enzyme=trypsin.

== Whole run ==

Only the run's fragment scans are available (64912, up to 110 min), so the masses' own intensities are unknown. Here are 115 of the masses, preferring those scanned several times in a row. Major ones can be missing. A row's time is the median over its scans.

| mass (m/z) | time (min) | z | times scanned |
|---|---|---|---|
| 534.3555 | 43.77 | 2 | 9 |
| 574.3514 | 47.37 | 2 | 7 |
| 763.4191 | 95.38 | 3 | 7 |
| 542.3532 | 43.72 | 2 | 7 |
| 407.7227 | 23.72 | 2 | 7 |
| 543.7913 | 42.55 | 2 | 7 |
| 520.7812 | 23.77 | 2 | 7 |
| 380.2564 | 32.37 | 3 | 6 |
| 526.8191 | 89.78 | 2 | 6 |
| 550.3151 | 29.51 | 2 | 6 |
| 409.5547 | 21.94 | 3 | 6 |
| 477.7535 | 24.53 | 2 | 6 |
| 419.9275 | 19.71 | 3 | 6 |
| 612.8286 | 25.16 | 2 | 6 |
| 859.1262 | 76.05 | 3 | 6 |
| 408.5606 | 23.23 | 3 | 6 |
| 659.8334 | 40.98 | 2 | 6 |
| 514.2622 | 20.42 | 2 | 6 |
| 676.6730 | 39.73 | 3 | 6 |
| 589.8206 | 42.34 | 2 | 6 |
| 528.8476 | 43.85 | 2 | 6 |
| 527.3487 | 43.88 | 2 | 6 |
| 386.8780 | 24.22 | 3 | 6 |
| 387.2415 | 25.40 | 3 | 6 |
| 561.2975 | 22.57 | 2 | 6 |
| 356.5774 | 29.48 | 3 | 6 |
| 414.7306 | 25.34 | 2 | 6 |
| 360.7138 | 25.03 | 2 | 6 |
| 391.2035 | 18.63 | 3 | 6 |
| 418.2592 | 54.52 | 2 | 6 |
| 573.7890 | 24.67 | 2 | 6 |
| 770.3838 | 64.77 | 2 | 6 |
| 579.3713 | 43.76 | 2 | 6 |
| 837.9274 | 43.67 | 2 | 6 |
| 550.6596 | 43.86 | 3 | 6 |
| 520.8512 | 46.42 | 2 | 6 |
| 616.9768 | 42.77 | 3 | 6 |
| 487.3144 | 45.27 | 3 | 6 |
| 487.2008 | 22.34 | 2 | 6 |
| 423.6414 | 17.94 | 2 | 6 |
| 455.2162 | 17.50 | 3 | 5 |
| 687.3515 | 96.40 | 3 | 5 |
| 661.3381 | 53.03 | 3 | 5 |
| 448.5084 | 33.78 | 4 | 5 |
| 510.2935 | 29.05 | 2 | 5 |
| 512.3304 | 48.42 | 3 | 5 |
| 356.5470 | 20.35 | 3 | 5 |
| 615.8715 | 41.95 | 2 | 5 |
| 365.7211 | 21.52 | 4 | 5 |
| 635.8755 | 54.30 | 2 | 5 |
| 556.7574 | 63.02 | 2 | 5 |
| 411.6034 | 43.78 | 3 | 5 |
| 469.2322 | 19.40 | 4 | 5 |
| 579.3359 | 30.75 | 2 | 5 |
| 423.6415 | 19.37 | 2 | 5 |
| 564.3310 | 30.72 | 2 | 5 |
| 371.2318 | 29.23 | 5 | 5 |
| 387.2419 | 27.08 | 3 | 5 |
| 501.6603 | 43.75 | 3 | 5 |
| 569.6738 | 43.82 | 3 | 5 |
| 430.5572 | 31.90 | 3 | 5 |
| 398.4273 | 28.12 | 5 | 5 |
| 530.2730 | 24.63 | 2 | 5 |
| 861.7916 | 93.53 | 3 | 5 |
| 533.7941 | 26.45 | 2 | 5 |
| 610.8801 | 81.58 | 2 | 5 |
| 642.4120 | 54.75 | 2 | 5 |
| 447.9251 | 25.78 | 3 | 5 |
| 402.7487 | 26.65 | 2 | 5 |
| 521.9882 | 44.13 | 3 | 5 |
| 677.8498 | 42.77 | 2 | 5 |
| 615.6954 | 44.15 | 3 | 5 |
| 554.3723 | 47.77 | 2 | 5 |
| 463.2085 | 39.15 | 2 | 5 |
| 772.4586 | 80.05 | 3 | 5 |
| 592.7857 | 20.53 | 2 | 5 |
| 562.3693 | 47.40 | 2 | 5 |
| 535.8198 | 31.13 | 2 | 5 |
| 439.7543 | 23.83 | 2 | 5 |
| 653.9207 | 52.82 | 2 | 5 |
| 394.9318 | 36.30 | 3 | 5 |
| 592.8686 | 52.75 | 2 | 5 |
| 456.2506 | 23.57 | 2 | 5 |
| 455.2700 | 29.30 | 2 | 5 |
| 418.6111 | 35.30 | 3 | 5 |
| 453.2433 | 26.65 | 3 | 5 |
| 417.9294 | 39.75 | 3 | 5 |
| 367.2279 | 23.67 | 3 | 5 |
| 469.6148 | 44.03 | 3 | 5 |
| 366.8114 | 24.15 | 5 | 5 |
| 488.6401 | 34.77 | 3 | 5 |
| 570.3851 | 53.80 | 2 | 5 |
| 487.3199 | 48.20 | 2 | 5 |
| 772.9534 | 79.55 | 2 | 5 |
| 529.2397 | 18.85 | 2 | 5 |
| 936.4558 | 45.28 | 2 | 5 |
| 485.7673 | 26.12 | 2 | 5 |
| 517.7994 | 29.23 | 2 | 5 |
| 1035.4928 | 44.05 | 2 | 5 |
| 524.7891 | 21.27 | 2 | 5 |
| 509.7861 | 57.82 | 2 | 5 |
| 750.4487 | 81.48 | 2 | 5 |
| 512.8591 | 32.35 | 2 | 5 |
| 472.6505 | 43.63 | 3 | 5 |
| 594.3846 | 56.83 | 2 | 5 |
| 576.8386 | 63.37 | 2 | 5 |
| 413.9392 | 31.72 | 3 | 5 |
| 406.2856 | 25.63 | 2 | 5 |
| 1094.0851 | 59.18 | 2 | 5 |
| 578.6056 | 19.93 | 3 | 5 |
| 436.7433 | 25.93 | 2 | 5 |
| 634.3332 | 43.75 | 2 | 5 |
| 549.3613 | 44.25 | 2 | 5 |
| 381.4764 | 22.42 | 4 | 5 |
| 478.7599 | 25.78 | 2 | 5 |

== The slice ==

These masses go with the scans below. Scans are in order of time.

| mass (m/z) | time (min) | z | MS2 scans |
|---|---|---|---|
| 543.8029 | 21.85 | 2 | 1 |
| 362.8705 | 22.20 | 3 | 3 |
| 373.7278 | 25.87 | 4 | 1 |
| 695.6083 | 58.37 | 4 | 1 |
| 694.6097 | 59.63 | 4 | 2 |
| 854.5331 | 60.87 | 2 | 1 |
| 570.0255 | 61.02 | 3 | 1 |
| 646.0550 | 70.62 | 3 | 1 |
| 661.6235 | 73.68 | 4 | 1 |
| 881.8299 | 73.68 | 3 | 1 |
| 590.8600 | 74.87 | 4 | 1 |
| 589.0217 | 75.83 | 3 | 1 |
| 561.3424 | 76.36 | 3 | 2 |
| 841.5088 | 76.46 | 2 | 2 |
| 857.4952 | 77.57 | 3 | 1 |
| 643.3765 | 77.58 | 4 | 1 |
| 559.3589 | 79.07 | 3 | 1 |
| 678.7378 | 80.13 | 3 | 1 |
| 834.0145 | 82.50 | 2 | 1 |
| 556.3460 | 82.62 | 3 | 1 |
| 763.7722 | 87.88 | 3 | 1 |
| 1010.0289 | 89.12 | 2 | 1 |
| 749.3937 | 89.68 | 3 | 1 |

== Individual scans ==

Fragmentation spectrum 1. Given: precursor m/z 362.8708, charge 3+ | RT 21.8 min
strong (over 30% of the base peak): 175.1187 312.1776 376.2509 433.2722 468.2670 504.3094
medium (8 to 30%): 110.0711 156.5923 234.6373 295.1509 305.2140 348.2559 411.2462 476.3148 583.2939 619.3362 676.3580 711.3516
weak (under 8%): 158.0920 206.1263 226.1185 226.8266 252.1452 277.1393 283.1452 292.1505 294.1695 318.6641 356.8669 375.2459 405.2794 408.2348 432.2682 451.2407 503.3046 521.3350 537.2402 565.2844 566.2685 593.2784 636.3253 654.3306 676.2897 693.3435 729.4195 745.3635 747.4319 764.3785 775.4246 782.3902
Candidate: [TMTpro]-AGADGVHR [high, 99%]
Fragment ions: 110.0711 imm H; 156.5923 y2 2+; 158.0920 y1-NH3; 175.1187 y1; 206.1263 y3 2+; 234.6373 y4 2+; 283.1452 y5-H2O 2+; 292.1505 y5 2+; 294.1695 y2-H2O; 295.1509 y2-NH3; 305.2140 whole tag; 312.1776 y2; 318.6641 y6-H2O 2+; 348.2559 a1; 356.8669 prec-H2O 3+; 376.2509 b1; 405.2794 a2; 411.2462 y3; 433.2722 b2; 451.2407 y4-NH3; 468.2670 y4; 476.3148 a3; 504.3094 b3; 565.2844 y5-H2O; 566.2685 y5-NH3; 583.2939 y5; 619.3362 b4; 636.3253 y6-H2O; 654.3306 y6; 676.3580 b5; 693.3435 y7-H2O; 711.3516 y7; 747.4319 a6; 775.4246 b6

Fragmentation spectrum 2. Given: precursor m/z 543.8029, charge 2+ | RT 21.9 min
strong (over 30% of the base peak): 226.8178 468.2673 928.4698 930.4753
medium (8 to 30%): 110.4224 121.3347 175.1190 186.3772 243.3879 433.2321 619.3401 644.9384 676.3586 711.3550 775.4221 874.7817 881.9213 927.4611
Same neutral mass as scan 1, at another charge and at about the same time. Shared peaks include scan 1's b4, b5, b6, y1, y4 and y7.
Candidate: [TMTpro]-AGADGVHR [high, 99%]
Fragment ions: 175.1190 y1; 468.2673 y4; 619.3401 b4; 676.3586 b5; 711.3550 y7; 775.4221 b6

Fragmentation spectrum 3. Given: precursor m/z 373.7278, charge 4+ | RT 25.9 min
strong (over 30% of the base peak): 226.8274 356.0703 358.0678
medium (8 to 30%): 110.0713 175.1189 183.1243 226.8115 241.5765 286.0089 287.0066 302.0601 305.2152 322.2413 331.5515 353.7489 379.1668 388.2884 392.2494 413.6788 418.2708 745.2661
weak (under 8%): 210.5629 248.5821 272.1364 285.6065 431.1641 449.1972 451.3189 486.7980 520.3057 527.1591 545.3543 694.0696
Candidate: [TMTpro]-SQHEVRK[TMTpro] [fairly high, 90%]
Fragment ions: 110.0713 imm H; 305.2152 whole tag; 353.7489 y3 2+; 392.2494 b1; 418.2708 y4 2+; 451.3189 y1; 486.7980 y5 2+; 520.3057 b2

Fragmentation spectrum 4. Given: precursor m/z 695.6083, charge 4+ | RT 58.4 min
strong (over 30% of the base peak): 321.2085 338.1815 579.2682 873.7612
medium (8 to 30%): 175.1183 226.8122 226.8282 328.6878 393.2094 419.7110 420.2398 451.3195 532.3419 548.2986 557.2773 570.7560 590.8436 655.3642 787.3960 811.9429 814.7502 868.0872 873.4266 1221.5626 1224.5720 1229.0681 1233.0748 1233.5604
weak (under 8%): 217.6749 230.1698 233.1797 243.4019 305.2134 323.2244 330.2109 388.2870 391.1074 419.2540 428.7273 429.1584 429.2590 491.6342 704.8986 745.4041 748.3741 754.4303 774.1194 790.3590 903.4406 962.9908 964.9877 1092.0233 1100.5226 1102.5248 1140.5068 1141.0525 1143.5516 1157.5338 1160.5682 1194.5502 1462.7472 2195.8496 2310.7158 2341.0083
Candidate: [TMTpro]-DQAEK[TMTpro]EVVDW[Trp->Kynurenin]ETRNEYR [fairly high, 85%]
Fragment ions: 175.1183 y1; 305.2134 whole tag; 338.1815 y2; 419.7110 y6 2+; 420.2398 b1; 548.2986 b2; 570.7560 y8-NH3 2+; 579.2682 y8 2+; 590.8436 b5 2+; 655.3642 b6 2+; 704.8986 b7 2+; 748.3741 b4; 754.4303 b8 2+; 787.3960 y16 3+; 811.9429 b9 2+; 814.7502 b15 3+; 962.9908 b11-NH3 2+; 1140.5068 y8-NH3; 1157.5338 y8

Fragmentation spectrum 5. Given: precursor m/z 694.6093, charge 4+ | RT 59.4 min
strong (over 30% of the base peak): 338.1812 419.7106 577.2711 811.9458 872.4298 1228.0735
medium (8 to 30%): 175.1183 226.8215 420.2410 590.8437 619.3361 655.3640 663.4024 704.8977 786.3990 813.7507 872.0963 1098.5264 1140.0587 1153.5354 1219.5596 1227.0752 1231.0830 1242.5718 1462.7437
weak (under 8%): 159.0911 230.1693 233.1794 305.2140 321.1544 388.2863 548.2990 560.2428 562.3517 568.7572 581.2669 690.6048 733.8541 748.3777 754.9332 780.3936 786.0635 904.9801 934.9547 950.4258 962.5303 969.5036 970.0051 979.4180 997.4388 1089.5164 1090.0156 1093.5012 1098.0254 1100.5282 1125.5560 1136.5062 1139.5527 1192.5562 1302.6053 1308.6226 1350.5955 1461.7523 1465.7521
Compared with scan 4, the neutral mass is about 4.00 Da lighter. The peaks in common include that scan's b4, b5 2+, b6 2+, b7 2+, b9 2+, y1, y2 and y6 2+. Moved by the same mass, divided by the ion's charge: that scan's y8 to 1153.5354, y8 2+ to 577.2711, y16 3+ to 786.0635.
Candidate: [TMTpro]-DQAEK[TMTpro]EVVDWETRNEYR [high, 99%]
Fragment ions: 159.0911 imm W; 175.1183 y1; 305.2140 whole tag; 321.1544 y2-NH3; 338.1812 y2; 419.7106 y6 2+; 420.2410 b1; 548.2990 b2; 562.3517 internal EK[TMTpro]; 568.7572 y8-NH3 2+; 577.2711 y8 2+; 581.2669 y4; 590.8437 b5 2+; 619.3361 b3; 655.3640 b6 2+; 704.8977 b7 2+; 733.8541 y11 2+; 748.3777 b4; 786.0635 y16 3+; 786.3990 y16 3+ isotope; 811.9458 b9 2+; 904.9801 b10 2+; 950.4258 y7-NH3; 969.5036 b11 2+; 970.0051 b11 2+ isotope; 1136.5062 y8-NH3; 1153.5354 y8; 1350.5955 y10-NH3

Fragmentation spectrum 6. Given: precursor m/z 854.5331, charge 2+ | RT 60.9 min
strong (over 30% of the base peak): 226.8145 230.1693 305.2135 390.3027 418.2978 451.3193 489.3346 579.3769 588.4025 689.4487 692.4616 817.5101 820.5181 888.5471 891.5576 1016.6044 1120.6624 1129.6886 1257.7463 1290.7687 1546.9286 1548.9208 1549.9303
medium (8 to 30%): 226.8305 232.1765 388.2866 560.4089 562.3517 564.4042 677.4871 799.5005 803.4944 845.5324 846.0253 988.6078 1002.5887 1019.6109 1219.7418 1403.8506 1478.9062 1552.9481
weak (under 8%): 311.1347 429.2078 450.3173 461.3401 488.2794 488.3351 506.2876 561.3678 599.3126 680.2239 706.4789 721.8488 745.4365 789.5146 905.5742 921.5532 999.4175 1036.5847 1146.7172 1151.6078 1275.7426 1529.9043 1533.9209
Candidate: [TMTpro]-IAVTQAQLQK[TMTpro] [high, 99%]
Fragment ions: 305.2135 whole tag; 390.3027 a1; 418.2978 b1; 429.2078 internal TQAQ; 451.3193 y1; 461.3401 a2; 489.3346 b2; 560.4089 a3; 561.3678 y2-H2O; 562.3517 y2-NH3; 579.3769 y2; 588.4025 b3; 689.4487 b4; 692.4616 y3; 789.5146 a5; 799.5005 b5-H2O; 803.4944 y4-NH3; 817.5101 b5; 820.5181 y4; 845.5324 prec-H2O 2+; 846.0253 prec-NH3 2+; 888.5471 b6; 891.5576 y5; 988.6078 a7; 1002.5887 y6-NH3; 1016.6044 b7; 1019.6109 y6; 1120.6624 y7; 1129.6886 b8; 1219.7418 y8; 1257.7463 b9; 1290.7687 y9

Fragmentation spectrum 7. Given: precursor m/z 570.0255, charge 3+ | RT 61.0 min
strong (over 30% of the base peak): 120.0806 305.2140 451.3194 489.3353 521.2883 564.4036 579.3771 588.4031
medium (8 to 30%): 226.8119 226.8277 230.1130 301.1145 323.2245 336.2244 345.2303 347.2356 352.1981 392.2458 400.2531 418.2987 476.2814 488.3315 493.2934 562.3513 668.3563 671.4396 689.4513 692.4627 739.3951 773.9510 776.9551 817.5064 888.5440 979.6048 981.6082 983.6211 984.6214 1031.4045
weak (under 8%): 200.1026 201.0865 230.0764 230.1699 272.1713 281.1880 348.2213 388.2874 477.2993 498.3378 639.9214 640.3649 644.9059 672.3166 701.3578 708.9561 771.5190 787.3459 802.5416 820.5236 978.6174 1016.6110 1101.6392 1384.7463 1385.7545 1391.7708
The same neutral mass as scan 6, at another charge and at about the same time. Shared peaks include that scan's b4, b5, b6, b7, y1, y2, y3 and y4.
Candidate: [TMTpro]-IAVTQAQLQK[TMTpro] [high, 99%]
Fragment ions: 305.2140 whole tag; 418.2987 b1; 451.3194 y1; 489.3353 b2; 562.3513 y2-NH3; 579.3771 y2; 588.4031 b3; 671.4396 b4-H2O; 689.4513 b4; 692.4627 y3; 817.5064 b5; 820.5236 y4; 888.5440 b6; 1016.6110 b7

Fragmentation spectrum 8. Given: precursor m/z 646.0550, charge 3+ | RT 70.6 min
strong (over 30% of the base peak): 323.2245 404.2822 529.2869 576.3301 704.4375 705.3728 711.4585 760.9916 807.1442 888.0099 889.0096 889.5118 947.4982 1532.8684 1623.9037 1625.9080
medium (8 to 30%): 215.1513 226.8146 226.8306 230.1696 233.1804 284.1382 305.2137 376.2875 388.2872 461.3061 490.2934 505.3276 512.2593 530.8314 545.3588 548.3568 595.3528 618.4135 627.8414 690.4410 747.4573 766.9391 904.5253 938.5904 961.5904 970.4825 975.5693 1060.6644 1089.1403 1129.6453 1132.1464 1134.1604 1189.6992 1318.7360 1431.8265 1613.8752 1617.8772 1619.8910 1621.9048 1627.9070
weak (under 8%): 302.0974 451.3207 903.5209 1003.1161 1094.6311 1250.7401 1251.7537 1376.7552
Candidate: [TMTpro]-VTLEEVK[TMTpro]PWAR [high, 99%]
Fragment ions: 305.2137 whole tag; 376.2875 a1; 404.2822 b1; 505.3276 b2; 512.2593 y4-NH3; 529.2869 y4; 530.8314 y6 2+; 595.3528 y7 2+; 618.4135 b3; 704.4375 b7 2+; 747.4573 b4; 766.9391 y10 2+; 961.5904 y5; 975.5693 b6; 1060.6644 y6; 1189.6992 y7; 1318.7360 y8; 1431.8265 y9; 1532.8684 y10

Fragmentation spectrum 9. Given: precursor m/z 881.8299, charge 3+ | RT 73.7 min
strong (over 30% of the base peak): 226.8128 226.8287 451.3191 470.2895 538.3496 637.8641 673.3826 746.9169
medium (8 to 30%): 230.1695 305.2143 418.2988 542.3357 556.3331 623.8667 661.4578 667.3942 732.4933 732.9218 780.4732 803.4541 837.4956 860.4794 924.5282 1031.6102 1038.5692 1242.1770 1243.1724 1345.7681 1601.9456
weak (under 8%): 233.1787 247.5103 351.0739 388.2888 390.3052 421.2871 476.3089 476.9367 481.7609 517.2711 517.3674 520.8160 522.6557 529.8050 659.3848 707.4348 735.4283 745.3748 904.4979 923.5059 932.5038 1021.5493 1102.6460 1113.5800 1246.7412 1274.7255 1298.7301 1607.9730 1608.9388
Candidate: [TMTpro]-K[TMTpro]SDTAYAFLNSGLESK[TMTpro] [high, 99%]
Fragment ions: 305.2143 whole tag; 451.3191 y1; 470.2895 b3 2+; 520.8160 b4 2+; 538.3496 y2; 556.3331 b5 2+; 637.8641 b6 2+; 667.3942 y3; 673.3826 b7 2+; 746.9169 b8 2+; 780.4732 y4; 803.4541 b9 2+; 837.4956 y5; 860.4794 b10 2+; 923.5059 b12-H2O 2+; 924.5282 y6; 932.5038 b12 2+; 1021.5493 y7-NH3; 1038.5692 y7; 1274.7255 b6; 1298.7301 y9; 1345.7681 b7

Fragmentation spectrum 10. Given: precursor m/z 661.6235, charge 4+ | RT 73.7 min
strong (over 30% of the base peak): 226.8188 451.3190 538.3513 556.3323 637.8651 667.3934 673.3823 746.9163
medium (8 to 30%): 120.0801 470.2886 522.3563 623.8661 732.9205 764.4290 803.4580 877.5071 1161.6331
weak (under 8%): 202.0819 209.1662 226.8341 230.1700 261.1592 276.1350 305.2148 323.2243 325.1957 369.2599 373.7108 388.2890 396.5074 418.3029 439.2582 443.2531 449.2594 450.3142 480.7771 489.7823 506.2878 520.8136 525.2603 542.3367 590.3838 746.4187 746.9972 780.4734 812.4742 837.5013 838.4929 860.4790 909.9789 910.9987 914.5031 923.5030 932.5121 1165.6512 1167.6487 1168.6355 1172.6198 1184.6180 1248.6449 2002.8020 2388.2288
Same neutral mass as scan 9, in a different charge state and at about the same time. The peaks in common include that scan's b9 2+, b10 2+, b12 2+, y1, y2, y3, y4 and y5.
Candidate: [TMTpro]-K[TMTpro]SDTAYAFLNSGLESK[TMTpro] [high, 99%]
Fragment ions: 120.0801 imm F; 202.0819 internal NS; 261.1592 internal FL; 305.2148 whole tag; 325.1957 y3-H2O 2+; 369.2599 b1 2+; 451.3190 y1; 470.2886 b3 2+; 520.8136 b4 2+; 538.3513 y2; 556.3323 b5 2+; 637.8651 b6 2+; 667.3934 y3; 673.3823 b7 2+; 746.9163 b8 2+; 780.4734 y4; 803.4580 b9 2+; 837.5013 y5; 860.4790 b10 2+; 923.5030 b12-H2O 2+; 932.5121 b12 2+

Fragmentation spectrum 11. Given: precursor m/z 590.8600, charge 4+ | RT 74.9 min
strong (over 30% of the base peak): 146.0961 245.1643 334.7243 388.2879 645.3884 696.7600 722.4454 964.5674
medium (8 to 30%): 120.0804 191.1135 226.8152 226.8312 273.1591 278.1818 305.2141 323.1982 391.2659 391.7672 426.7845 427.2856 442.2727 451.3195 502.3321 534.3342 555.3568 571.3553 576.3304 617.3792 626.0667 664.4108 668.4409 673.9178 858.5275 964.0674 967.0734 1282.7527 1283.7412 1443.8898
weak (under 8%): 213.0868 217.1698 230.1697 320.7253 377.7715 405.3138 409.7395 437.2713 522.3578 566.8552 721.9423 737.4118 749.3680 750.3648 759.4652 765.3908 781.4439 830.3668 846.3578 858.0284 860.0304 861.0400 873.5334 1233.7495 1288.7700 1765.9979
Candidate: [TMTpro]-LHLLTESQESRVPLK[TMTpro] at M+2 [low, 50%]
Fragment ions: 278.1818 b2 2+; 305.2141 whole tag; 334.7243 b3 2+; 391.2659 b4 2+; 391.7672 b4 2+ isotope; 451.3195 y1; 502.3321 y6 2+; 555.3568 b2; 566.8552 y7 2+; 668.4409 b3

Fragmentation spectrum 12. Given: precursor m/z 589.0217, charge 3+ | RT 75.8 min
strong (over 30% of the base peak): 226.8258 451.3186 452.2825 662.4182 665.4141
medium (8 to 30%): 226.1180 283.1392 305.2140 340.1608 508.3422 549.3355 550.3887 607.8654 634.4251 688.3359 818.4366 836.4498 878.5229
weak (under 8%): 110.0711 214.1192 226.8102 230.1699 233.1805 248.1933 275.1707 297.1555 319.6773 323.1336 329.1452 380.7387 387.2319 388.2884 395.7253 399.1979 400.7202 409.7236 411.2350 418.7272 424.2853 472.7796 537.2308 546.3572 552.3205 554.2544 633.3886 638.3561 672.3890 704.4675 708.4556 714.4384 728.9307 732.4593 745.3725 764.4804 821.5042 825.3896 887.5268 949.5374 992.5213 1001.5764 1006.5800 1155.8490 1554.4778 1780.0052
Candidate: [TMTpro]-FPLPQGGVDVK[TMTpro] [high, 99%]
Fragment ions: 214.1192 internal GGV; 226.1180 internal PQ; 283.1392 internal PQG; 305.2140 whole tag; 329.1452 internal GGVD; 340.1608 internal PQGG; 424.2853 a1; 451.3186 y1; 452.2825 b1; 549.3355 b2; 550.3887 y2; 552.3205 y8 2+; 554.2544 internal PQGGVD; 634.4251 a3; 662.4182 b3; 665.4141 y3; 764.4804 y4; 821.5042 y5; 878.5229 y6; 887.5268 b5; 1001.5764 b7; 1006.5800 y7

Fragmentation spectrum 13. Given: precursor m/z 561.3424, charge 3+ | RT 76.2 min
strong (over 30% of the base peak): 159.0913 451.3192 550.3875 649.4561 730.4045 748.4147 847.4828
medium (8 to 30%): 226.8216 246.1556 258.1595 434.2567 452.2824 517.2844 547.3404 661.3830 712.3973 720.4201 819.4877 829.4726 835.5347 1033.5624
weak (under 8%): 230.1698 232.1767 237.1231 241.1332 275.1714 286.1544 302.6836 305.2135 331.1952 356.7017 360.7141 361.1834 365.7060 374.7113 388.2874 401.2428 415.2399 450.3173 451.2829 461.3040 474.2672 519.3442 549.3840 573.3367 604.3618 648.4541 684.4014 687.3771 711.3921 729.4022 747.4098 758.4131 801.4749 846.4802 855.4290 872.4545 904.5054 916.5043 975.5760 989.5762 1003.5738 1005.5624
Candidate: [TMTpro]-EIGGSVWVVK[TMTpro] [high, 99%]
Fragment ions: 159.0913 imm W; 258.1595 internal VW-CO; 286.1544 internal VW; 305.2135 whole tag; 434.2567 b1; 451.3192 y1; 519.3442 a2; 547.3404 b2; 550.3875 y2; 604.3618 b3; 649.4561 y3; 661.3830 b4; 720.4201 a5; 730.4045 b5-H2O; 748.4147 b5; 819.4877 a6; 829.4726 b6-H2O; 835.5347 y4; 847.4828 b6; 1005.5624 a7; 1033.5624 b7
Further peaks fit a co-eluting peptide: [TMTpro]-FPYVNANVIDAR (3+), giving 246.1556 y2; 361.1834 y3; 474.2672 y4; 573.3367 y5; 687.3771 y6; 712.3973 b3; 758.4131 y7; 872.4545 y8

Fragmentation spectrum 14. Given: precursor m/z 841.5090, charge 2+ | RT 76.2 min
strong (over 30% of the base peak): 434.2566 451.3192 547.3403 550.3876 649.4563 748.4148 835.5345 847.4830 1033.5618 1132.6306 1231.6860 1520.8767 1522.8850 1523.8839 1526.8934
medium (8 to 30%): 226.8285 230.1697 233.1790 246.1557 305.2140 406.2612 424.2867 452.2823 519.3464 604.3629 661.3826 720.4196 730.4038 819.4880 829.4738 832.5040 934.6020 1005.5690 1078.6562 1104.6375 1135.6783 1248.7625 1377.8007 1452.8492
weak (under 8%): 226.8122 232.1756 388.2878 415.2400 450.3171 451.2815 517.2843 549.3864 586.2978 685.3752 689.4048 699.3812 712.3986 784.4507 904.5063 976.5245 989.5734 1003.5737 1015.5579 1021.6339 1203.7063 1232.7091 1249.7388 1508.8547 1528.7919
Same neutral mass as scan 13, at another charge and at about the same time. Recurring here: that scan's b4, b5, b6, b7, y1, y2, y3 and y4.
Candidate: [TMTpro]-EIGGSVWVVK[TMTpro] [high, 99%]
Fragment ions: 305.2140 whole tag; 406.2612 a1; 434.2566 b1; 451.3192 y1; 519.3464 a2; 547.3403 b2; 550.3876 y2; 604.3629 b3; 649.4563 y3; 661.3826 b4; 720.4196 a5; 730.4038 b5-H2O; 748.4148 b5; 819.4880 a6; 829.4738 b6-H2O; 832.5040 prec-H2O 2+; 835.5345 y4; 847.4830 b6; 934.6020 y5; 1005.5690 a7; 1015.5579 b7-H2O; 1021.6339 y6; 1033.5618 b7; 1078.6562 y7; 1104.6375 a8; 1132.6306 b8; 1135.6783 y8; 1248.7625 y9

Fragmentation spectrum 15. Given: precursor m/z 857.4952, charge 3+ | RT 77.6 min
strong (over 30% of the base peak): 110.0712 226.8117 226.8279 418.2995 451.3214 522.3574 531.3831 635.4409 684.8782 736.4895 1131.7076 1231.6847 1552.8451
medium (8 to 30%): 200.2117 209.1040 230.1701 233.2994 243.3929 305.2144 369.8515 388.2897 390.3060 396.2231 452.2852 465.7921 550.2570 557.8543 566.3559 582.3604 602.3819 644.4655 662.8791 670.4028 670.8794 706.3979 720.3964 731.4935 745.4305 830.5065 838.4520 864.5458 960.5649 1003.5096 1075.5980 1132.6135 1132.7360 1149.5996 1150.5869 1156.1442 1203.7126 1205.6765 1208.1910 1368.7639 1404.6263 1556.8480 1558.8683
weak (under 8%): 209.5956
Candidate: [TMTpro]-ILLSNDDGVHAPGIQTLAK[TMTpro] [high, 99%]
Fragment ions: 110.0712 imm H; 209.1040 internal HA; 305.2144 whole tag; 390.3060 a1; 396.2231 internal PGIQ; 418.2995 b1; 451.3214 y1; 522.3574 y2; 531.3831 b2; 566.3559 y8 2+; 635.4409 y3; 644.4655 b3; 670.4028 y10 2+; 684.8782 b10 2+; 720.3964 b11 2+; 731.4935 b4; 736.4895 y4; 864.5458 y5; 960.5649 b6; 1075.5980 b7; 1131.7076 y8; 1132.6135 b8; 1231.6847 b9; 1368.7639 b10

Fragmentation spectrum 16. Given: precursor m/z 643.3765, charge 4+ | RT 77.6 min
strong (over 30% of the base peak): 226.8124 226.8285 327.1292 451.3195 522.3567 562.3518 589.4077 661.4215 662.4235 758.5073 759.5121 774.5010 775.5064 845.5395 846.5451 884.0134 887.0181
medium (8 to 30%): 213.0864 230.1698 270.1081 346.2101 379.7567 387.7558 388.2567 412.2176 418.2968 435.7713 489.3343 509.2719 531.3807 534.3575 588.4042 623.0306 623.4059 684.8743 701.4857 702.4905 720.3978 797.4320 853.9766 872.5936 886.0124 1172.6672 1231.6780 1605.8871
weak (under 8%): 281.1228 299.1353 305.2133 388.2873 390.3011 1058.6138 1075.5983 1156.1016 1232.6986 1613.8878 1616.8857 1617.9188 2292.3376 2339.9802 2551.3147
The same neutral mass as scan 15, at another charge and at about the same time. Recurring here: that scan's b1, b2, b7, b9, b10 2+, b11 2+, y1 and y2.
Candidate: [TMTpro]-ILLSNDDGVHAPGIQTLAK[TMTpro] [fairly high, 90%]; or [TMTpro]-ILLNSDDGVHAPGIQTLAK[TMTpro] [very low, 10%]
Fragment ions (first sequence): 305.2133 whole tag; 390.3011 a1; 418.2968 b1; 451.3195 y1; 522.3567 y2; 531.3807 b2; 684.8743 b10 2+; 720.3978 b11 2+; 797.4320 b13 2+; 845.5395 b5; 846.5451 y5-H2O; 853.9766 b14 2+; 1075.5983 b7; 1231.6780 b9

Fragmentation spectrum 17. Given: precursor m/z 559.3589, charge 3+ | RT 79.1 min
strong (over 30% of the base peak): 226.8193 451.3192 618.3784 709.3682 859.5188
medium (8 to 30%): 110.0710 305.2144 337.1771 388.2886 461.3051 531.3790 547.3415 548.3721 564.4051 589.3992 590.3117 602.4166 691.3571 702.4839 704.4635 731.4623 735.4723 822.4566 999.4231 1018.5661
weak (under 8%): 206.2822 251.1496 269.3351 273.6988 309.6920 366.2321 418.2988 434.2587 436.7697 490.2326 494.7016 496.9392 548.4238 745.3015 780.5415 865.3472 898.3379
Candidate: [TMTpro]-ELALQIGVK[TMTpro]P [high, 99%]
Fragment ions: 305.2144 whole tag; 434.2587 b1; 547.3415 b2; 548.3721 y2; 589.3992 internal GVK[TMTpro]; 618.3784 b3; 702.4839 internal IGVK[TMTpro]; 704.4635 y4; 731.4623 b4; 859.5188 b5

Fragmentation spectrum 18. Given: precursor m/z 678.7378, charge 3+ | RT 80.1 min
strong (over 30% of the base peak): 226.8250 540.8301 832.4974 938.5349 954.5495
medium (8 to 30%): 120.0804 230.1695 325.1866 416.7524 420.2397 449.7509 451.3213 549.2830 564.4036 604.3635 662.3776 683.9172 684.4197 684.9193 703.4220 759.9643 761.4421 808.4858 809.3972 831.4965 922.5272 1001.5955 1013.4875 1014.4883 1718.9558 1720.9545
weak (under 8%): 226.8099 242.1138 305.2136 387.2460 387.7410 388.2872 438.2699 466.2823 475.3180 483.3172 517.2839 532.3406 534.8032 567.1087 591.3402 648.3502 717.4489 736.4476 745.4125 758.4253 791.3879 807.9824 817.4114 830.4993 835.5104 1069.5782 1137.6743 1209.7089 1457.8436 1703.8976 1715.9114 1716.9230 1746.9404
Candidate: [TMTpro]-DK[TMTpro]LDPVQLWVGR [medium, 70%]
Fragment ions: 305.2136 whole tag; 325.1866 internal PVQ; 420.2397 b1; 438.2699 internal PVQL; 483.3172 b3 2+; 517.2839 y4; 540.8301 b4 2+; 758.4253 y6; 807.9824 y11 2+; 808.4858 y11 2+ isotope; 835.5104 b2-NH3; 954.5495 y8; 1069.5782 y9

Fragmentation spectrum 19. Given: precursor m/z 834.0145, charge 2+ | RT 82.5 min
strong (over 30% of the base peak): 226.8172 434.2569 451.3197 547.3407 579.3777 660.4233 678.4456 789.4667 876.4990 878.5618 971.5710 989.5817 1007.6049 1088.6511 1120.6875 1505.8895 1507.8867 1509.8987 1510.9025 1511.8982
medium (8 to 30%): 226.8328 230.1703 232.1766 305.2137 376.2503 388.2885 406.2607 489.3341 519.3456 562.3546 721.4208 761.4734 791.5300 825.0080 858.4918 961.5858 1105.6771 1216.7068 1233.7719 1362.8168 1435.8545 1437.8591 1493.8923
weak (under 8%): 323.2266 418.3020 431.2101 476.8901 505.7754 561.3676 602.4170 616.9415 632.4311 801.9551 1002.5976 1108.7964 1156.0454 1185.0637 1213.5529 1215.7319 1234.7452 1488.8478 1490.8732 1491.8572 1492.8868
Candidate: [TMTpro]-EILESLVQK[TMTpro] [high, 99%]
Fragment ions: 305.2137 whole tag; 406.2607 a1; 434.2569 b1; 451.3197 y1; 519.3456 a2; 547.3407 b2; 561.3676 y2-H2O; 562.3546 y2-NH3; 579.3777 y2; 632.4311 a3; 660.4233 b3; 678.4456 y3; 761.4734 a4; 789.4667 b4; 791.5300 y4; 825.0080 prec-H2O 2+; 858.4918 b5-H2O; 876.4990 b5; 878.5618 y5; 961.5858 a6; 971.5710 b6-H2O; 989.5817 b6; 1007.6049 y6; 1088.6511 b7; 1120.6875 y7; 1216.7068 b8; 1233.7719 y8

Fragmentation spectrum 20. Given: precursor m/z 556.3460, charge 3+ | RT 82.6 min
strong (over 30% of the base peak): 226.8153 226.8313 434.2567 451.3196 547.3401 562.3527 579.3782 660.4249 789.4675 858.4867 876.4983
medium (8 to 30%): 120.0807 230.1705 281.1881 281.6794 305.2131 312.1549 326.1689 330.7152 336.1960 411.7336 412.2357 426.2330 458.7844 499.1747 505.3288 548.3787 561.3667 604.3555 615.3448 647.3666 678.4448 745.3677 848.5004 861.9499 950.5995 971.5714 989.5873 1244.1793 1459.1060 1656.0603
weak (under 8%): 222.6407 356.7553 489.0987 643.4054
The same neutral mass as scan 19, in a different charge state and at about the same time. Shared peaks include that scan's b2, b3, b4, b5, b6, y1, y2 and y3.
Candidate: [TMTpro]-EILESLVQK[TMTpro] [high, 99%]
Fragment ions: 281.6794 y2-NH3 2+; 305.2131 whole tag; 434.2567 b1; 451.3196 y1; 547.3401 b2; 561.3667 y2-H2O; 562.3527 y2-NH3; 579.3782 y2; 660.4249 b3; 678.4448 y3; 789.4675 b4; 848.5004 a5; 858.4867 b5-H2O; 876.4983 b5; 971.5714 b6-H2O; 989.5873 b6

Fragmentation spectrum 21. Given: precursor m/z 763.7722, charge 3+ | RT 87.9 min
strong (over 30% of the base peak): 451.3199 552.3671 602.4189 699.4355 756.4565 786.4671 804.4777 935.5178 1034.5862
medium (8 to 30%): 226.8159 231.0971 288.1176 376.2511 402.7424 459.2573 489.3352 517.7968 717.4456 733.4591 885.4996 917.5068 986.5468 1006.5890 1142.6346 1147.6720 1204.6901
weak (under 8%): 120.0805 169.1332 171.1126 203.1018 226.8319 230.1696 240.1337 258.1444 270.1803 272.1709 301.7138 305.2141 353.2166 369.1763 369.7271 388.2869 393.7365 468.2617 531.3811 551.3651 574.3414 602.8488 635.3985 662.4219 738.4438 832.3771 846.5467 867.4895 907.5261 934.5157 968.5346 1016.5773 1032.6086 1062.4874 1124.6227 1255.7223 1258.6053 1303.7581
Candidate: [TMTpro]-ALLN[Deamidated]SMVIGVTEGFTK[TMTpro] [high, 99%]
Fragment ions: 120.0805 imm F; 171.1126 internal IG; 203.1018 internal TE-CO; 231.0971 internal TE; 240.1337 internal GVT-H2O; 258.1444 internal GVT; 270.1803 internal VIG; 288.1176 internal TEG; 305.2141 whole tag; 369.7271 y4-H2O 2+; 376.2511 b1; 451.3199 y1; 489.3352 b2; 552.3671 y2; 602.4189 b3; 699.4355 y3; 717.4456 b4; 738.4438 y4-H2O; 756.4565 y4; 786.4671 b5-H2O; 804.4777 b5; 867.4895 y5-H2O; 885.4996 y5; 907.5261 a6; 917.5068 b6-H2O; 935.5178 b6; 968.5346 y6-H2O; 986.5468 y6; 1006.5890 a7; 1016.5773 b7-H2O; 1034.5862 b7; 1124.6227 y8-H2O; 1142.6346 y8; 1147.6720 b8; 1204.6901 b9; 1255.7223 y9; 1303.7581 b10

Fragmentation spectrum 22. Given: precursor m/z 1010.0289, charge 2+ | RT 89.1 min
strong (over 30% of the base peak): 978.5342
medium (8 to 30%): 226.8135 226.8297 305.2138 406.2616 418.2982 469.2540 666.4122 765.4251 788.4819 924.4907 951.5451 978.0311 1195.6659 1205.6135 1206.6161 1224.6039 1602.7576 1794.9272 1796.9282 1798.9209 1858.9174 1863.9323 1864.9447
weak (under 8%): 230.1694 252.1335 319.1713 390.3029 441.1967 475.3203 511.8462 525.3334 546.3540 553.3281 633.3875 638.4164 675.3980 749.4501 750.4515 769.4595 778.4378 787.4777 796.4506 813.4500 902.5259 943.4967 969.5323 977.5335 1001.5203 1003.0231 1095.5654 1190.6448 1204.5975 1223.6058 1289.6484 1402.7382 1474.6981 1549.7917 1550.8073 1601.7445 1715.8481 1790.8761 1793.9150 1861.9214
Candidate: [TMTpro]-LGASYPSN[Deamidated]GGIIDFFR [medium, 80%]
Fragment ions: 305.2138 whole tag; 390.3029 a1; 418.2982 b1; 469.2540 y3; 475.3203 b2; 546.3540 b3; 633.3875 b4; 778.4378 b5-H2O; 796.4506 b5; 924.4907 y8; 1001.5203 prec-NH3 2+; 1095.5654 b8; 1223.6058 y11; 1224.6039 y11 isotope; 1550.8073 b13; 1601.7445 y15

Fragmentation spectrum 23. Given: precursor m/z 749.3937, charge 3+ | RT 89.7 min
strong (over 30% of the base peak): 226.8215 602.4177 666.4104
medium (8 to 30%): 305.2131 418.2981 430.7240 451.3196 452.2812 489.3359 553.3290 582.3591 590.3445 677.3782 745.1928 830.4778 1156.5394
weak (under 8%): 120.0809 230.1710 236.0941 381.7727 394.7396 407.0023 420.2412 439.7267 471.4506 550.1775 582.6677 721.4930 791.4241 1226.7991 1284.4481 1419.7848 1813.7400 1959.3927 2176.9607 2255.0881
Candidate: [TMTpro]-N[Deamidated]GLSNSYDFLTFMK[TMTpro] [high, 99%]
Fragment ions: 120.0809 imm F; 305.2131 whole tag; 420.2412 b1; 451.3196 y1; 582.3591 y2; 590.3445 b3; 677.3782 b4; 791.4241 b5; 830.4778 y4; 1156.5394 b8

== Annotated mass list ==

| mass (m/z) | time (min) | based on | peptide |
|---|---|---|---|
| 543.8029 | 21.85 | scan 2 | [TMTpro]-AGADGVHR |
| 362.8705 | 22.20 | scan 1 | [TMTpro]-AGADGVHR |
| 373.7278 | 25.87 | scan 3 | [TMTpro]-SQHEVRK[TMTpro] |
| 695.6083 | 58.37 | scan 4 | [TMTpro]-DQAEK[TMTpro]EVVDW[Trp->Kynurenin]ETRNEYR |
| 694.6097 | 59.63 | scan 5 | [TMTpro]-DQAEK[TMTpro]EVVDWETRNEYR |
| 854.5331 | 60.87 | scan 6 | [TMTpro]-IAVTQAQLQK[TMTpro] |
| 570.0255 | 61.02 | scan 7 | [TMTpro]-IAVTQAQLQK[TMTpro] |
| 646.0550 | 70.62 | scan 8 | [TMTpro]-VTLEEVK[TMTpro]PWAR |
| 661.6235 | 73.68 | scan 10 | [TMTpro]-K[TMTpro]SDTAYAFLNSGLESK[TMTpro] |
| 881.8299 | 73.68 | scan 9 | [TMTpro]-K[TMTpro]SDTAYAFLNSGLESK[TMTpro] |
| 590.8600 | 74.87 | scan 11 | [TMTpro]-LHLLTESQESRVPLK[TMTpro] at M+2 (uncertain) |
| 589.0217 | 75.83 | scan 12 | [TMTpro]-FPLPQGGVDVK[TMTpro] |
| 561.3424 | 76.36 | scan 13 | [TMTpro]-EIGGSVWVVK[TMTpro] |
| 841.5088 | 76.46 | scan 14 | [TMTpro]-EIGGSVWVVK[TMTpro] |
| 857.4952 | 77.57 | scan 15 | [TMTpro]-ILLSNDDGVHAPGIQTLAK[TMTpro] |
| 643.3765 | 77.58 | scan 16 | [TMTpro]-ILLSNDDGVHAPGIQTLAK[TMTpro] |
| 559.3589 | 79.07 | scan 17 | [TMTpro]-ELALQIGVK[TMTpro]P |
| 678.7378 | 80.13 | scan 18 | [TMTpro]-DK[TMTpro]LDPVQLWVGR (uncertain) |
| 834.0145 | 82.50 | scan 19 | [TMTpro]-EILESLVQK[TMTpro] |
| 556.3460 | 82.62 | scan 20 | [TMTpro]-EILESLVQK[TMTpro] |
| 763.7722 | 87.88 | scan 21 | [TMTpro]-ALLN[Deamidated]SMVIGVTEGFTK[TMTpro] |
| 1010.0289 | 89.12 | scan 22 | [TMTpro]-LGASYPSN[Deamidated]GGIIDFFR (uncertain) |
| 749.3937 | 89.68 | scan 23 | [TMTpro]-N[Deamidated]GLSNSYDFLTFMK[TMTpro] |